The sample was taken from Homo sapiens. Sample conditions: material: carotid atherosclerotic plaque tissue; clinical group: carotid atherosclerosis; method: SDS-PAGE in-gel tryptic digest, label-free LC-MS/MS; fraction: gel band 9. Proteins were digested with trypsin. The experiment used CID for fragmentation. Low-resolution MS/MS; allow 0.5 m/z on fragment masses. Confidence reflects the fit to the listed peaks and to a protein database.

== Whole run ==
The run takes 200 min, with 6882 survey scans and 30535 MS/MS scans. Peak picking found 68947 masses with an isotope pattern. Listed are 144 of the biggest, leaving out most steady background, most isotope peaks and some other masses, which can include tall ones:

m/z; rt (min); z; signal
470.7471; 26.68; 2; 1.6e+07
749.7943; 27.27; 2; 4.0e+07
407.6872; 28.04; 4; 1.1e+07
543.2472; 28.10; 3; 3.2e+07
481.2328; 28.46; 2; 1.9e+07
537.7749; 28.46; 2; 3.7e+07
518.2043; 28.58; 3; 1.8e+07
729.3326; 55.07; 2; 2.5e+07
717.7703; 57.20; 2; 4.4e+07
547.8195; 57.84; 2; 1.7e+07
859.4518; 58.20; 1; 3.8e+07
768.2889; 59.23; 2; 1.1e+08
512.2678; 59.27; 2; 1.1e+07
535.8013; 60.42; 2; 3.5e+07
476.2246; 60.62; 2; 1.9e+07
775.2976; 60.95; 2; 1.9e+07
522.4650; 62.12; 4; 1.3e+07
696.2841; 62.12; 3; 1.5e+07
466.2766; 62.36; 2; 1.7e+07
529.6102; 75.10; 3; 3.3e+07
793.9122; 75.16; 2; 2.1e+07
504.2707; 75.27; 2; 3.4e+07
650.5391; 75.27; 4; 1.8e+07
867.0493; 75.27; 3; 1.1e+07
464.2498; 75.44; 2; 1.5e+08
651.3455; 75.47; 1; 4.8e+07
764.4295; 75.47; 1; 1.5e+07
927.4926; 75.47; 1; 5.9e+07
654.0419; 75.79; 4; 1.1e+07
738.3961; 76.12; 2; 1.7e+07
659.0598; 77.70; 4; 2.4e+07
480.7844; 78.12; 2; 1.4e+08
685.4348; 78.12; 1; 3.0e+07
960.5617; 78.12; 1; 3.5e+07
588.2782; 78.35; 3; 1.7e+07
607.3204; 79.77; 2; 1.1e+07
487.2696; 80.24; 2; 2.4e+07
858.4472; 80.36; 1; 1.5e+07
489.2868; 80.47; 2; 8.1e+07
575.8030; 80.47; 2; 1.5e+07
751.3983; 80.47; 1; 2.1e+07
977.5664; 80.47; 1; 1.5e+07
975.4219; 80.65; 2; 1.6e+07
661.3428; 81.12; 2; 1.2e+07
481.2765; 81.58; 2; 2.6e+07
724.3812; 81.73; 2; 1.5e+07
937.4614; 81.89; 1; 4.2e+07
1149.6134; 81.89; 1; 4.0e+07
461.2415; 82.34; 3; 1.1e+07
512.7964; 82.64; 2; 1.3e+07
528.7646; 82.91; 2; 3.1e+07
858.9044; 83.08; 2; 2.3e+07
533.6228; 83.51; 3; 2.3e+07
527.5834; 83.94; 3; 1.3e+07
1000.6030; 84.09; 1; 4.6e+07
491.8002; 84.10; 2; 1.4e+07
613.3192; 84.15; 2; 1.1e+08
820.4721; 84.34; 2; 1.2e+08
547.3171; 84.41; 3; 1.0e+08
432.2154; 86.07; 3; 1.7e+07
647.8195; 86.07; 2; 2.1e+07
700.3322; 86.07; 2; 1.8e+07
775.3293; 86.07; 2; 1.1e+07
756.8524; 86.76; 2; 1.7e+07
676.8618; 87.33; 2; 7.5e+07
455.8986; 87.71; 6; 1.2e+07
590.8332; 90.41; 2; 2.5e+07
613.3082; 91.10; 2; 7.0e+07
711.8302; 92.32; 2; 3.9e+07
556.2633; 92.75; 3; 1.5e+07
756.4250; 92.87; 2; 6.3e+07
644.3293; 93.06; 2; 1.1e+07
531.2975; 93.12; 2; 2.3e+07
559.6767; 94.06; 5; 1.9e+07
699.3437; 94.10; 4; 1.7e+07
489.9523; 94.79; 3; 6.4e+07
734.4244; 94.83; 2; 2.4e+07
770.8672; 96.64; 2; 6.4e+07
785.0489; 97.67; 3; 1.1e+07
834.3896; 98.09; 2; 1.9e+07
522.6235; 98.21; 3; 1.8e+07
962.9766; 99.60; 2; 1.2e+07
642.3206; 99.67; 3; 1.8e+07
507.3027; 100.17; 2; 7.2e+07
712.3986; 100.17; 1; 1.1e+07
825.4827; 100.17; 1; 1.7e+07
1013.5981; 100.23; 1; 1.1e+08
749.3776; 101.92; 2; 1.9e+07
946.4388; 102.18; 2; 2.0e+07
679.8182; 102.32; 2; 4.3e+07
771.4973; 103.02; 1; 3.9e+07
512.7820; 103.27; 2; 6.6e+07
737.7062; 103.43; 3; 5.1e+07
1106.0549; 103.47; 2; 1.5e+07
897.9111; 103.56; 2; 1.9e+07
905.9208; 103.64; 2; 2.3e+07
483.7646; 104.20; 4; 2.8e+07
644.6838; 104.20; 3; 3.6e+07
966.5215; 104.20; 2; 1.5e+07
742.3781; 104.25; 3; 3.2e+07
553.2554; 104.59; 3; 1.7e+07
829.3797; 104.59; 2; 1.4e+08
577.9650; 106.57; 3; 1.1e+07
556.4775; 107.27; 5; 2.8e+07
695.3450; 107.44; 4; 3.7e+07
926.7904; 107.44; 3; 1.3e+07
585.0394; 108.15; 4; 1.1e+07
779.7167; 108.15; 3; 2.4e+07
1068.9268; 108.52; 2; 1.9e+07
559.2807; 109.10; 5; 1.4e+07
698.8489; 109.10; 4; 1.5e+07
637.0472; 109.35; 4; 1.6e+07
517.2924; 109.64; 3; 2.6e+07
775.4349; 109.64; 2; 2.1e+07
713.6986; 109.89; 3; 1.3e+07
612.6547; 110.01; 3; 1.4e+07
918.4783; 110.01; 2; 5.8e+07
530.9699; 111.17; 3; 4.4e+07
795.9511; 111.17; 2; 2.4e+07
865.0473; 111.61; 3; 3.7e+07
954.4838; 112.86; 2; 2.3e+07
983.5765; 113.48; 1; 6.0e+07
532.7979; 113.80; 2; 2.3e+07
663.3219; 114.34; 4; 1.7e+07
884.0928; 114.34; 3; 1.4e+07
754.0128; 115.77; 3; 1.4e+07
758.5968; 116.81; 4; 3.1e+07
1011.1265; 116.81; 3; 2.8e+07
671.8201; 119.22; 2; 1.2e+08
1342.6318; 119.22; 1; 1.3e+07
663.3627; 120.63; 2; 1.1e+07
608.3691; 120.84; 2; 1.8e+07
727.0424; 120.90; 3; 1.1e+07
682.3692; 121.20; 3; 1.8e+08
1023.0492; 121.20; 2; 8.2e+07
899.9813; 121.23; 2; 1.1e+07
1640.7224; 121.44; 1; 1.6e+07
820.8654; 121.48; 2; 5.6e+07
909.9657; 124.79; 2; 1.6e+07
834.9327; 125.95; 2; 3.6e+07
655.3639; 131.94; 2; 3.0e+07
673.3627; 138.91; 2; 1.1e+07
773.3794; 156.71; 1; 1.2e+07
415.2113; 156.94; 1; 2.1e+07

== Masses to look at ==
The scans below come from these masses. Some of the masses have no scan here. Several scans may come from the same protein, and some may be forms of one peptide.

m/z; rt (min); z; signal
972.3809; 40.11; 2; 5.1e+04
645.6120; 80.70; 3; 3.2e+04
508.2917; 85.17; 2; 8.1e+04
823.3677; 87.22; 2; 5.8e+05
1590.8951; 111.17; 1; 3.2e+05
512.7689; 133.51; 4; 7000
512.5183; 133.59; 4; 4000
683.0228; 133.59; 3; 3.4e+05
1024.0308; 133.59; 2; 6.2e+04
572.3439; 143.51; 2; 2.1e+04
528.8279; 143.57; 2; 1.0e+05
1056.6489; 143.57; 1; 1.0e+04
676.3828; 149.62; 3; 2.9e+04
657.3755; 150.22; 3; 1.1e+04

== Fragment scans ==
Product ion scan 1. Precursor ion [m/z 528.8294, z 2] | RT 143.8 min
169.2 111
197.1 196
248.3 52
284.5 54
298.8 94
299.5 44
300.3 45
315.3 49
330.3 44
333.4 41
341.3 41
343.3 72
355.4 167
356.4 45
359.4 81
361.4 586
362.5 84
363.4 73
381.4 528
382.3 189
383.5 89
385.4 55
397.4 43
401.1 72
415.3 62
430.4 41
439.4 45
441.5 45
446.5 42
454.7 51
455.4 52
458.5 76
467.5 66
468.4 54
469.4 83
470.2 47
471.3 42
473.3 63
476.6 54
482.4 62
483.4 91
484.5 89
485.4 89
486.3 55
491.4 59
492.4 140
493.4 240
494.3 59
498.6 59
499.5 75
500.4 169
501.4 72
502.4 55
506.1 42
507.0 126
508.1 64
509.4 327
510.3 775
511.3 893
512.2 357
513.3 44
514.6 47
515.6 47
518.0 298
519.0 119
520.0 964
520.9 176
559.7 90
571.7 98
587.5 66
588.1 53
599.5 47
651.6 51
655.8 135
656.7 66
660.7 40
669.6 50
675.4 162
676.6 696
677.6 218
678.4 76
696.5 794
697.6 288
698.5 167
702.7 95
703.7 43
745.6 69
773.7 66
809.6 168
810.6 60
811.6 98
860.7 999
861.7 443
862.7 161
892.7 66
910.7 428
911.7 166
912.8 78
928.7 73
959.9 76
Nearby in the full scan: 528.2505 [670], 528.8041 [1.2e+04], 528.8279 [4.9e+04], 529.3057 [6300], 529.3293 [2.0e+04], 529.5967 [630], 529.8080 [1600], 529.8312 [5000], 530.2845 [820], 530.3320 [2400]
Candidate sequences:
  PVSAMLVLVK (prob. 99%)
Annotation: {"a2": 169.2, "b2": 197.1, "b4": 355.4, "b4 13C": 356.4, "y3": 359.4, "y4-17": 441.5, "y4": 458.5, "parent-18^2": 520.0, "y5": 571.7, "b6": 599.5, "y6": 702.7, "y6 13C": 703.7, "y7": 773.7, "b8": 811.6, "y8": 860.7, "y8 13C": 861.7, "b9-18": 892.7, "b9": 910.7, "b9 13C": 911.7, "y9": 959.9}

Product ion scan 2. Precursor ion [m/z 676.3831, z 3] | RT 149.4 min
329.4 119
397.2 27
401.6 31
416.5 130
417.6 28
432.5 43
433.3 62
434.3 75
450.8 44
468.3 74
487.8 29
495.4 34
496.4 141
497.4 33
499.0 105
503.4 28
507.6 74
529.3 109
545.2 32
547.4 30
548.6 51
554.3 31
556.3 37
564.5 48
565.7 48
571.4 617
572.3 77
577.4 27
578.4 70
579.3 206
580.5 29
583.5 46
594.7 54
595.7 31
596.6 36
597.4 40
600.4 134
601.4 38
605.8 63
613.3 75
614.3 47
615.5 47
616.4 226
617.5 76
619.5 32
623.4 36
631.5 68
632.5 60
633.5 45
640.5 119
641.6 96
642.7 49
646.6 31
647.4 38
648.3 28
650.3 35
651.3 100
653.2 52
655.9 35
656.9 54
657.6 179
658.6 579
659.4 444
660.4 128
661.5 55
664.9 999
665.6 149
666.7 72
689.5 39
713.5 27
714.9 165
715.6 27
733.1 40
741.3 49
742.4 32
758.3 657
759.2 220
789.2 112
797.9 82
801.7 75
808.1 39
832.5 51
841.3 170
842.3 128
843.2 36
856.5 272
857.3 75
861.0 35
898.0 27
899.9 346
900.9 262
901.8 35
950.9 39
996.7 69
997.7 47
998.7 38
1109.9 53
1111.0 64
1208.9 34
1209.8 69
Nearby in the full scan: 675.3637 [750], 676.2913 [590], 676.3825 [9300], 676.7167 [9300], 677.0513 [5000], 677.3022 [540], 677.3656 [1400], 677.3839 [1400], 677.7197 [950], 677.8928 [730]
Candidate sequences:
  QTSPVSAMLVLVK[Carbamidomethyl]SLSGPR (prob. 90%)
Annotation: {"y3": 329.4, "y4": 416.5, "y4 13C": 417.6, "b5-17": 496.4, "b5-17 13C": 497.4, "y5": 529.3, "y16^3": 571.4, "b6": 600.4, "b6 13C": 601.4, "y6": 616.4, "y6 13C": 617.5, "y13^2": 714.9, "y14^2": 758.3, "b15-18^2": 797.9, "y7": 801.7, "b16-18^2": 841.3, "y16^2": 856.5, "y17^2": 899.9}

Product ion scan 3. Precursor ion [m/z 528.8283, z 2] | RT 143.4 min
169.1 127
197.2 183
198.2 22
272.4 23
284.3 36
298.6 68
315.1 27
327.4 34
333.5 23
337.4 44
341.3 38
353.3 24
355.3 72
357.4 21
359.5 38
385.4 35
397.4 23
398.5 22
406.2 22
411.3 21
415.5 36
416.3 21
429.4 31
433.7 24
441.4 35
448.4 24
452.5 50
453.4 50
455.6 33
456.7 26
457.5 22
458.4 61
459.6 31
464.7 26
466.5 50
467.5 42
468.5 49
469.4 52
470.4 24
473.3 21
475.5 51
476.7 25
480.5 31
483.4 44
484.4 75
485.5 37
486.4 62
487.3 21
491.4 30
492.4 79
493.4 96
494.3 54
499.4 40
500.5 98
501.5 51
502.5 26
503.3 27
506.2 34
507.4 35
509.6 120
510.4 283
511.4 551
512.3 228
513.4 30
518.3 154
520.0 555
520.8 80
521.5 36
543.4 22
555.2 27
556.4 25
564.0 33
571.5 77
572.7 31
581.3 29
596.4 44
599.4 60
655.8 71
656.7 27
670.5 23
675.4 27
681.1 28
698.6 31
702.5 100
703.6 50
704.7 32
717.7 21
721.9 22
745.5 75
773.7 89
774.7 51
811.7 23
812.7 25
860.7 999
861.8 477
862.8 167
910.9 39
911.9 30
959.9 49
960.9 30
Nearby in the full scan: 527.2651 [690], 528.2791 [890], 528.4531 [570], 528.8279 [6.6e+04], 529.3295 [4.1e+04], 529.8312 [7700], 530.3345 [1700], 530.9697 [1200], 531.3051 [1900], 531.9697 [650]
The same precursor as scan 1 and at about the same time. The peaks in common include that scan's b4, b6, b8, y3, y4, y6, y7 and y8.
Candidate sequences:
  PVSAMLVLVK (prob. 99%)
Annotation: {"a2": 169.1, "b2": 197.2, "b3": 284.3, "y3-18": 341.3, "b4": 355.3, "y3": 359.5, "y4-17": 441.4, "y4": 458.4, "b5": 486.4, "b5 13C": 487.3, "parent-18^2": 520.0, "b6": 599.4, "y6": 702.5, "y6 13C": 703.6, "y7": 773.7, "y7 13C": 774.7, "b8": 811.7, "y8": 860.7, "y8 13C": 861.8}

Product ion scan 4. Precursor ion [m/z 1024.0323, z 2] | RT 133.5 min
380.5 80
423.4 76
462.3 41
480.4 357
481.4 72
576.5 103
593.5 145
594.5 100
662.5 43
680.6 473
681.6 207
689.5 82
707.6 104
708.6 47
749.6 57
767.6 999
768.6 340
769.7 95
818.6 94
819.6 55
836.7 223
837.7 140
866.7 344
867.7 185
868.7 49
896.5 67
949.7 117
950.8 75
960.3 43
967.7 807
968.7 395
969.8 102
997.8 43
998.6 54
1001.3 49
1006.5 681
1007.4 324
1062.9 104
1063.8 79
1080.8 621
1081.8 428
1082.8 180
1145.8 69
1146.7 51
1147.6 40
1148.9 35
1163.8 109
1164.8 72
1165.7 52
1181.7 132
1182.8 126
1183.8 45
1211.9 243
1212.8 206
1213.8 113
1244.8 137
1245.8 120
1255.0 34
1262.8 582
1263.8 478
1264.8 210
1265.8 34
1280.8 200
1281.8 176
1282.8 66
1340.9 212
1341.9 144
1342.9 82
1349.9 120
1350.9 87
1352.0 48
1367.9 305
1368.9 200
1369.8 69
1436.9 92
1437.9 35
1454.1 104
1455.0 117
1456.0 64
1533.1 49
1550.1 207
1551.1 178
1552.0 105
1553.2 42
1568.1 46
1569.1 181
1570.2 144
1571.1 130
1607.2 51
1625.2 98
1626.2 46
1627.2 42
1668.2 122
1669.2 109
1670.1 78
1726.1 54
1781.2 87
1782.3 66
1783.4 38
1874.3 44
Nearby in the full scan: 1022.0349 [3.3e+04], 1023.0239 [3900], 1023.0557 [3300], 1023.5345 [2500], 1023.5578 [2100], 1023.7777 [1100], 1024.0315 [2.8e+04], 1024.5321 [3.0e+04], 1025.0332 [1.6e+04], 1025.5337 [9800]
Candidate sequences:
  EHIVDLEMLTVSSIGTFR (prob. 99%)
Annotation: {"b3": 380.5, "y3": 423.4, "y4": 480.4, "y4 13C": 481.4, "b5-18": 576.5, "y5": 593.5, "b5": 594.5, "y6": 680.6, "y6 13C": 681.6, "b6-18": 689.5, "b6": 707.6, "b6 13C": 708.6, "y7-18": 749.6, "y7": 767.6, "y7 13C": 768.6, "b7-18": 818.6, "b7-18 13C": 819.6, "b7": 836.7, "b7 13C": 837.7, "y8": 866.7, "y8 13C": 867.7, "b8-18 or y9-18": 949.7, "y9": 967.7, "y9 13C": 968.7, "y10-18 or b9-18": 1062.9, "y10 or b9": 1080.8, "b10-18": 1163.8, "b10": 1181.7, "y11": 1211.9, "y11 13C": 1212.8, "b11-18": 1262.8, "b11-18 13C": 1263.8, "b11": 1280.8, "b11 13C": 1281.8, "y12": 1340.9, "y12 13C": 1341.9, "b12-18": 1349.9, "b12-18 13C": 1350.9, "b12": 1367.9, "b12 13C": 1368.9, "b13-18 or y13-17": 1436.9, "y13": 1454.1, "b13": 1455.0, "b13 13C": 1456.0, "b14-18": 1550.1, "b14-18 13C": 1551.1, "b14": 1568.1, "y14": 1569.1, "y14 13C": 1570.2, "b15-18": 1607.2, "b15": 1625.2, "b15 13C": 1626.2, "y15": 1668.2, "y15 13C": 1669.2, "b16": 1726.1, "y16": 1781.2, "y16 13C": 1782.3}

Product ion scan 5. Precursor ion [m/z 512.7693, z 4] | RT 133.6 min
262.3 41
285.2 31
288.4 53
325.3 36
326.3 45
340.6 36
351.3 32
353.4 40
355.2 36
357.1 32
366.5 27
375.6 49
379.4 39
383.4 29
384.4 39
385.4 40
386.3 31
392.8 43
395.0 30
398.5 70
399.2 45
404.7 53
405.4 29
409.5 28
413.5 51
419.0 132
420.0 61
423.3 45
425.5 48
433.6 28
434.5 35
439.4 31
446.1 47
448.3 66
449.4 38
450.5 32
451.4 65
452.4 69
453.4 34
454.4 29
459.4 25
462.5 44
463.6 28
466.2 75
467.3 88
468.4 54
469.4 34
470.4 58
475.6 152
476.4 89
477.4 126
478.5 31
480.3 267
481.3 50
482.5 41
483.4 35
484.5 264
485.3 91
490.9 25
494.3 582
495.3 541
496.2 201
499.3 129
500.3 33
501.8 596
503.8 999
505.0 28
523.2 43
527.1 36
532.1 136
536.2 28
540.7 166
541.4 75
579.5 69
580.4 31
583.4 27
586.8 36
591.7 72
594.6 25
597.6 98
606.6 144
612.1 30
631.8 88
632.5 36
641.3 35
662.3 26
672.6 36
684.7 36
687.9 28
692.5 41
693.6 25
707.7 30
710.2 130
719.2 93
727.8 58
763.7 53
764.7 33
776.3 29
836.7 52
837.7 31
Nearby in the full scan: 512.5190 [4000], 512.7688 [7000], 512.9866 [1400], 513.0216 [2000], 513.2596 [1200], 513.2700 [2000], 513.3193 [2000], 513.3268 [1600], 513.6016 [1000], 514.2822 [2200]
Candidate sequences:
  EHIVDLEMLTVSSIGTFR as its M+1 isotope (prob. 95%)
Annotation: {"b7^2": 419.0, "y3": 423.3, "y4": 480.3, "y4 13C": 481.3, "y9^2 or b8^2": 484.5, "b9-18^2 or y10-18^2": 532.1, "b9^2 or y10^2": 540.7, "y11^2": 606.6, "b11-18^2": 631.8}

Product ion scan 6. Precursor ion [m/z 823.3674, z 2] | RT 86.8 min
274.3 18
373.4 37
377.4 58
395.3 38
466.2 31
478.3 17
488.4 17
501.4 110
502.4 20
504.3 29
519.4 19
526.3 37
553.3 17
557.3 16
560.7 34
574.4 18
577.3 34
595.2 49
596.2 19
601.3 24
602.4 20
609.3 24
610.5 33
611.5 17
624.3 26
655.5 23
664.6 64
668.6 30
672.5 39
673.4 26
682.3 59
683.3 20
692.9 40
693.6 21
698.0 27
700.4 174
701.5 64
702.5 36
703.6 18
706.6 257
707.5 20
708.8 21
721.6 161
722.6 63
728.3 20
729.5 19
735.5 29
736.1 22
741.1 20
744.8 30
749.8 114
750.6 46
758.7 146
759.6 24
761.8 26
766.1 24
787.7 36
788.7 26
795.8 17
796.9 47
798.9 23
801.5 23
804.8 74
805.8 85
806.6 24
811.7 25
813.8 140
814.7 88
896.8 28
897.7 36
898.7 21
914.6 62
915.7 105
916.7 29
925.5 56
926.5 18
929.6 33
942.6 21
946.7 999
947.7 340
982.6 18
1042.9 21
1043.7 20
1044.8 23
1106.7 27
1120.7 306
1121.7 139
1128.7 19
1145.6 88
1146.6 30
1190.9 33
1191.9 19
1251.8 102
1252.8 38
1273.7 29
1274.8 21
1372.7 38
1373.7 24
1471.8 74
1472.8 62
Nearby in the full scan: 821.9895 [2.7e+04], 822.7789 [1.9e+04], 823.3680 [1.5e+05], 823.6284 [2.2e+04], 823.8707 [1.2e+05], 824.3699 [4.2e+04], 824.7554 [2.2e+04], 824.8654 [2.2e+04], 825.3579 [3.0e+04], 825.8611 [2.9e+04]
Candidate sequences:
  FSC[Carbamidomethyl]MC[Propionamide]PQGYQVVR (prob. 90%)
Annotation: {"y2": 274.3, "y3": 373.4, "b3-18": 377.4, "b3": 395.3, "y4": 501.4, "y4 13C": 502.4, "b4": 526.3, "y5": 664.6, "a5": 672.5, "b5-18": 682.3, "b5-18 13C": 683.3, "b5": 700.4, "b5 13C": 701.5, "y11^2": 706.6, "y6": 721.6, "y6 13C": 722.6, "y12^2": 749.8, "b7": 925.5, "b7 13C": 926.5, "y8-17": 929.6, "y8": 946.7, "y8 13C": 947.7, "y9": 1120.7, "y9 13C": 1121.7, "b9": 1145.6, "b9 13C": 1146.6, "y10": 1251.8, "y10 13C": 1252.8, "b10": 1273.7, "b10 13C": 1274.8, "b11": 1372.7, "b11 13C": 1373.7, "b12": 1471.8, "b12 13C": 1472.8}

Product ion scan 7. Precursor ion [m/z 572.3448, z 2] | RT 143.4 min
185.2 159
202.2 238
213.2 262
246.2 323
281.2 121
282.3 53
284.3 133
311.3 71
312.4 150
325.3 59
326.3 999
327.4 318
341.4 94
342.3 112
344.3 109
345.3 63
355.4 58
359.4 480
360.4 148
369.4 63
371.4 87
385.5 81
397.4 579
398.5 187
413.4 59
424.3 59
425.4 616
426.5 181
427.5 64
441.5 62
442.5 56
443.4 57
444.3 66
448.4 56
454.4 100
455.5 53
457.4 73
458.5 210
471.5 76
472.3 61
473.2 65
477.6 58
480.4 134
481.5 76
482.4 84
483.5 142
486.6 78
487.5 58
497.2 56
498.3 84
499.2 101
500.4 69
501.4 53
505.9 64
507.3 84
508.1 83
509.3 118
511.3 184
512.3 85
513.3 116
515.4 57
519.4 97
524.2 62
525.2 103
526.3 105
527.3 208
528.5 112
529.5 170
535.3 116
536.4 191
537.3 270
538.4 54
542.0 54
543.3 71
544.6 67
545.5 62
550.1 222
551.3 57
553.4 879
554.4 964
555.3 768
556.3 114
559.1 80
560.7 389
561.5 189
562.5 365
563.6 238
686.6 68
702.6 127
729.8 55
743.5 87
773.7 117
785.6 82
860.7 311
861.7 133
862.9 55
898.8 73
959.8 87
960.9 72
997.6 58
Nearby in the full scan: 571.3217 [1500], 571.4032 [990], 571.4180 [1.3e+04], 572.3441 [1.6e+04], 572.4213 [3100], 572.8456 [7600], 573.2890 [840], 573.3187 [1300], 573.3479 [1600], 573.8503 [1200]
Relative to scan 1, the neutral mass is about 87.03 Da heavier. Recurring here: that scan's y3, y4, y6, y7, y8 and y9. Moved by the same mass: scan 1's b2 to 284.3 (b3 here), b6 to 686.6 (b7 here), b8 to 898.8 (b9 here), b9 to 997.6 (b10 here).
Candidate sequences:
  SPVSAMLVLVK (prob. 99%)
Annotation: {"b2": 185.2, "y2": 246.2, "b3": 284.3, "y3-18": 341.4, "y3-17": 342.3, "y3": 359.4, "y3 13C": 360.4, "b4": 371.4, "b5-18": 424.3, "y4-17": 441.5, "y4": 458.5, "y9^2": 480.4, "b7": 686.6, "y6": 702.6, "y7": 773.7, "b8": 785.6, "y8": 860.7, "y8 13C": 861.7, "b9": 898.8, "y9": 959.8, "b10": 997.6}

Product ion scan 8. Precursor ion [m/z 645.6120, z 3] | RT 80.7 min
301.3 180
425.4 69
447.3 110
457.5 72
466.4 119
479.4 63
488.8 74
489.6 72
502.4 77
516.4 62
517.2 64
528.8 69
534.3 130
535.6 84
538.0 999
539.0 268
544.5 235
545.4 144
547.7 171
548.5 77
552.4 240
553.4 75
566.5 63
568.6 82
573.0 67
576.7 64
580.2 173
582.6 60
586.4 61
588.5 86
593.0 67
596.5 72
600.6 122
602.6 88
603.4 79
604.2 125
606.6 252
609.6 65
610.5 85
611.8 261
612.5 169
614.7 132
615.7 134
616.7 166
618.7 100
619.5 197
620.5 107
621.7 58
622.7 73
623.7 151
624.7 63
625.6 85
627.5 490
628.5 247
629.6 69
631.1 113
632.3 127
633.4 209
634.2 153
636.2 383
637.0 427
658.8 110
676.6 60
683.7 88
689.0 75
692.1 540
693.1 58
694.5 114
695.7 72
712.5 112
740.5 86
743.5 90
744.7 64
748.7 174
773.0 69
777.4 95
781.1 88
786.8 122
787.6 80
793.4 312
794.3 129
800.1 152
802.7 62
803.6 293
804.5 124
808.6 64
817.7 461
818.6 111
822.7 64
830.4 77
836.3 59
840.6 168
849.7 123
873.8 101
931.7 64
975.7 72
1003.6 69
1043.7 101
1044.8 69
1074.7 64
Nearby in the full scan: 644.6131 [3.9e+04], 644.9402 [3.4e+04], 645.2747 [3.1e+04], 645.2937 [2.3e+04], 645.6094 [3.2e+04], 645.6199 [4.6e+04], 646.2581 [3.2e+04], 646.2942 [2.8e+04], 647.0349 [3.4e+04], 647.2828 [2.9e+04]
Candidate sequences:
  TSSYLC[Carbamidomethyl]QYQC[Carbamidomethyl]VN[Deamidated]EPGK (prob. 85%)
  TSSYLC[Carbamidomethyl]QYQ[Deamidated]C[Carbamidomethyl]VNEPGK (prob. 5%)
Annotation under the best match: {"y3": 301.3, "b8^2": 502.4, "b5-18": 534.3, "b5": 552.4, "b5 13C": 553.4, "b9^2": 566.5, "y10^2": 612.5, "y11^2": 692.1, "b6-18": 694.5, "b6": 712.5, "b13^2": 817.7, "y13^2": 830.4, "b7": 840.6, "b8": 1003.6}

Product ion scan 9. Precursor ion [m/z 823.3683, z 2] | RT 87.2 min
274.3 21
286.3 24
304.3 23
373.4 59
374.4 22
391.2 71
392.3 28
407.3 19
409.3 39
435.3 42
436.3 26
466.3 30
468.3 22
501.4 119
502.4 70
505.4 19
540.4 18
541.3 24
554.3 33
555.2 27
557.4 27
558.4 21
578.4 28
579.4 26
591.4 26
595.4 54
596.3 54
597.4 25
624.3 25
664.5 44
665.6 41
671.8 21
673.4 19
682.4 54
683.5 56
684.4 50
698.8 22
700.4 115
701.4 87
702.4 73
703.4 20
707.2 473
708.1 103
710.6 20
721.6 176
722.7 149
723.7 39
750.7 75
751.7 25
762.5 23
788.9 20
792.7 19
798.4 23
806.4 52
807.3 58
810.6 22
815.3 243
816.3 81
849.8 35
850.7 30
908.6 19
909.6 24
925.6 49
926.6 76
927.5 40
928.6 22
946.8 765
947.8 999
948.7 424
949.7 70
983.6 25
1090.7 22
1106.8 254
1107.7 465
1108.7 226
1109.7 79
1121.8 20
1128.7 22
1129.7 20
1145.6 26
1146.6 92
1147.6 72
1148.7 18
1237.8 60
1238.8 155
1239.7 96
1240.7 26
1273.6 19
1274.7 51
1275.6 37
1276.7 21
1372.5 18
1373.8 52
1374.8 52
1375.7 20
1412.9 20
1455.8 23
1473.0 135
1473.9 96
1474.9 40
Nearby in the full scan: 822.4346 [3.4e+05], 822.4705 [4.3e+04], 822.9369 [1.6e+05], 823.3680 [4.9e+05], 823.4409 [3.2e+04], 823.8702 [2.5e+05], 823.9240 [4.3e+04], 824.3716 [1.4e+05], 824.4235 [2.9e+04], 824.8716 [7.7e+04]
The same precursor as scan 6 and at about the same time. A modification may sit on another residue here, which would move the fragments between the two sites. Recurring here: that scan's b9, b10, y2, y3, y4, y5, y6 and y8.
Candidate sequences:
  FSC[Propionamide]MC[Carbamidomethyl]PQGYQVVR (prob. 70%)
Annotation: {"y2": 274.3, "y3": 373.4, "b3-18": 391.2, "b3": 409.3, "y4": 501.4, "b4": 540.4, "y5": 664.5, "b5-18": 682.4, "b5": 700.4, "y6": 721.6, "parent-17^2": 815.3, "y7": 849.8, "b7": 925.6, "y8": 946.8, "y9": 1106.8, "b9-17": 1128.7, "b9": 1145.6, "y10": 1237.8, "b10": 1273.6}

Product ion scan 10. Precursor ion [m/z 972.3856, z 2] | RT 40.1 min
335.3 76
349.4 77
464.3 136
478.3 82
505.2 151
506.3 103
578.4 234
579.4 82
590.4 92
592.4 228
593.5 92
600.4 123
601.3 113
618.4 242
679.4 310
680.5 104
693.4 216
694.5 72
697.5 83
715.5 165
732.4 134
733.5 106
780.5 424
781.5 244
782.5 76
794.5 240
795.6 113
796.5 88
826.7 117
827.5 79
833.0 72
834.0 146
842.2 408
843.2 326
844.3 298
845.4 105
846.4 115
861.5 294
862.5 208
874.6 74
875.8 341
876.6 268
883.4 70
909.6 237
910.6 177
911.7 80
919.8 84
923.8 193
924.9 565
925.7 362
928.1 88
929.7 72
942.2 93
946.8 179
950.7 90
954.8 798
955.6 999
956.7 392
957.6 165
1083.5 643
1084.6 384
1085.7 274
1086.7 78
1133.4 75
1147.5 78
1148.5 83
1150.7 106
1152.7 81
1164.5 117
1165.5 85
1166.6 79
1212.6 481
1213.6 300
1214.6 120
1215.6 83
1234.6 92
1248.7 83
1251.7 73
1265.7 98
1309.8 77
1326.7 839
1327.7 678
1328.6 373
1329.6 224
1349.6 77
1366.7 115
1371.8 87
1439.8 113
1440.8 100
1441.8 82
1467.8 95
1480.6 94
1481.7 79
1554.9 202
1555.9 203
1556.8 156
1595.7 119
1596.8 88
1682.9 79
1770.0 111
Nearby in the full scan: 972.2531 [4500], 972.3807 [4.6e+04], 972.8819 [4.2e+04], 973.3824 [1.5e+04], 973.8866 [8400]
Candidate sequences:
  TC[Carbamidomethyl]QDINEC[Carbamidomethyl]E[Methyl]TTNEC[Carbamidomethyl]R (prob. 85%)
Annotation: {"y2": 335.3, "y3": 464.3, "b4": 505.2, "y4": 578.4, "y4 13C": 579.4, "a5": 590.4, "b5-18": 600.4, "b5": 618.4, "y5": 679.4, "y5 13C": 680.5, "b6-17": 715.5, "b6": 732.4, "y6": 780.5, "y6 13C": 781.5, "y13-18^2": 833.0, "y13^2": 842.2, "b7": 861.5, "b7 13C": 862.5, "y8": 1083.5, "y8 13C": 1084.6, "b9-17": 1147.5, "b9": 1164.5, "b9 13C": 1165.5, "y9": 1212.6, "y9 13C": 1213.6, "b10-17": 1248.7, "b10": 1265.7, "y10-17": 1309.8, "y10": 1326.7, "y10 13C": 1327.7, "b11-17": 1349.6, "b11": 1366.7, "y11": 1439.8, "y11 13C": 1440.8, "b12": 1480.6, "b12 13C": 1481.7, "y12": 1554.9, "y12 13C": 1555.9, "y13": 1682.9}

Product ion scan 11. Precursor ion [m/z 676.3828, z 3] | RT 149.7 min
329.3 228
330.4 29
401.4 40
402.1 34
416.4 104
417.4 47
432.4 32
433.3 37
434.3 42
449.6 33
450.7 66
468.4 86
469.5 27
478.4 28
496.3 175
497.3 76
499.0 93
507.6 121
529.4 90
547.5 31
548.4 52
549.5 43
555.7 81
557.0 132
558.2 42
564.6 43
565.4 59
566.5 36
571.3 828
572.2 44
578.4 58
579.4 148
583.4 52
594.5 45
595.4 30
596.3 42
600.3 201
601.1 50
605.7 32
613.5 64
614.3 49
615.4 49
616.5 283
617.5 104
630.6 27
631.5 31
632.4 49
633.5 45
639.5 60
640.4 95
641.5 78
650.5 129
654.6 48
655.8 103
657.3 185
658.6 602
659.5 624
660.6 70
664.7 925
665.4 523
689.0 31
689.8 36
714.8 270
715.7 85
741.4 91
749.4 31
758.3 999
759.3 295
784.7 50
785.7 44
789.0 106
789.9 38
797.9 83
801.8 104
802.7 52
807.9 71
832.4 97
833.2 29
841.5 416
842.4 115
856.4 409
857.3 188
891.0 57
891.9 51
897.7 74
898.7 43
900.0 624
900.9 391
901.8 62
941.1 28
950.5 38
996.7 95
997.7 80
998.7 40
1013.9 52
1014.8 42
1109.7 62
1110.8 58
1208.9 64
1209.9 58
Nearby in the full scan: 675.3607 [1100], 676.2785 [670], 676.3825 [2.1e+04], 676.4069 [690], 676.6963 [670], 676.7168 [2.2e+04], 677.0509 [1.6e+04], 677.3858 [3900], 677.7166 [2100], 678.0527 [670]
The same precursor as scan 2 and at about the same time. Recurring here: that scan's y5, y6, y7, y13^2, y14^2, y16^2, y16^3 and y17^2.
Candidate sequences:
  QTSPVSAMLVLVK[Carbamidomethyl]SLSGPR (prob. 90%)
Annotation: {"y3": 329.3, "y4": 416.4, "b5-17": 496.3, "b5-17 13C": 497.3, "y9^2": 507.6, "y5": 529.4, "b11-18^2": 555.7, "y10^2": 557.0, "y16^3": 571.3, "b6": 600.3, "y6": 616.5, "y6 13C": 617.5, "y13^2": 714.8, "y14^2": 758.3, "y7": 801.8, "y16^2": 856.4, "y17^2": 900.0, "b10-18 or y9-17": 996.7, "y9": 1013.9}

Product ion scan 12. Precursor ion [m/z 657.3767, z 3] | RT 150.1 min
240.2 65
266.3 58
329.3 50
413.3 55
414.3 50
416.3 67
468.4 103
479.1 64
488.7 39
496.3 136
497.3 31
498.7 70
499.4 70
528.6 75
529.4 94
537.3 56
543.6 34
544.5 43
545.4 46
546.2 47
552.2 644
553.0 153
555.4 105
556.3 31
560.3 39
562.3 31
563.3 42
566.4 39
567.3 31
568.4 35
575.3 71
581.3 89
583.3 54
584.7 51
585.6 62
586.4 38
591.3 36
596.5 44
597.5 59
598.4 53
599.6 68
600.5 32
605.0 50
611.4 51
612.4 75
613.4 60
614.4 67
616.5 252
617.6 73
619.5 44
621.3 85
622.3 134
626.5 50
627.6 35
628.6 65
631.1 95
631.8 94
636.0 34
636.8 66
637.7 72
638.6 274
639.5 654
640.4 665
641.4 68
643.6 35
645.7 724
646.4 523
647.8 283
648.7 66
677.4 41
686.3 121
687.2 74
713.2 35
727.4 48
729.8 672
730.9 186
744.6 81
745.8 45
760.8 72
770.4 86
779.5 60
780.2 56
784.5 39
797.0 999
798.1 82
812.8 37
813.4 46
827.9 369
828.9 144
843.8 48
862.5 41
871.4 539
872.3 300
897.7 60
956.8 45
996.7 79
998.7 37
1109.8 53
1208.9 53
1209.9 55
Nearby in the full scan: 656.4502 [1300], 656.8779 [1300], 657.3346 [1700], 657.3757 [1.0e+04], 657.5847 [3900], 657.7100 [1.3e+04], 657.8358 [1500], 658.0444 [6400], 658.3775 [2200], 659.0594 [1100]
Relative to scan 11, the neutral mass is about 57.02 Da lighter. Recurring here: that scan's y3, y4, y5 and y6. Moved by the same mass, divided by the ion's charge: that scan's y7 to 744.6, y13^2 to 686.3, y14^2 to 729.8, y16^2 to 827.9, y16^3 to 552.2.
Candidate sequences:
  QTSPVSAMLVLVKSLSGPR (prob. 99%)
Annotation: {"y3": 329.3, "y4": 416.3, "b5-17": 496.3, "b5-17 13C": 497.3, "y5": 529.4, "y16^3": 552.2, "b11-18^2": 555.4, "y17^3": 581.3, "y6": 616.5, "y6 13C": 617.6, "y13^2": 686.3, "y14^2": 729.8, "y7": 744.6, "y15-17^2 or y15-18^2": 770.4, "y16^2": 827.9, "y17^2": 871.4}

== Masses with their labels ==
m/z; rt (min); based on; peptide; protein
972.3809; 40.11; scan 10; TC[Carbamidomethyl]QDINEC[Carbamidomethyl]E[Methyl]TTNEC[Carbamidomethyl]R; EFEMP1
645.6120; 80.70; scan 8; TSSYLC[Carbamidomethyl]QYQC[Carbamidomethyl]VN[Deamidated]EPGK (site uncertain); EFEMP1
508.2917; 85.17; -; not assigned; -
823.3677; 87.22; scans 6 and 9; FSC[Carbamidomethyl]MC[Propionamide]PQGYQVVR; EFEMP1
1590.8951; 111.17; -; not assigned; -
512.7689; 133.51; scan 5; EHIVDLEMLTVSSIGTFR as its M+1 isotope; EFEMP1
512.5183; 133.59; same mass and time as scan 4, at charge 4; EHIVDLEMLTVSSIGTFR; EFEMP1
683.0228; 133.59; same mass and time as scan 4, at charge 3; EHIVDLEMLTVSSIGTFR; EFEMP1
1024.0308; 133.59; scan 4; EHIVDLEMLTVSSIGTFR; EFEMP1
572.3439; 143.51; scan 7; SPVSAMLVLVK; EFEMP1
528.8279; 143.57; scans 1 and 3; PVSAMLVLVK; EFEMP1
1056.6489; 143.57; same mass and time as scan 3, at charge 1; PVSAMLVLVK; EFEMP1
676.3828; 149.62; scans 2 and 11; QTSPVSAMLVLVK[Carbamidomethyl]SLSGPR; EFEMP1
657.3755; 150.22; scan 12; QTSPVSAMLVLVKSLSGPR; EFEMP1

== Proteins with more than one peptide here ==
- Scans 1, 2, 3, 4, 5, 6, 7, 8, 10, 11 and 12: 7 peptides of EGF-containing fibulin-like extracellular matrix protein 1 (EFEMP1, Q12805). These scans cover residues 300-328, 331-345 and 441-477 of its 493 residues. Scan 9 may belong here too.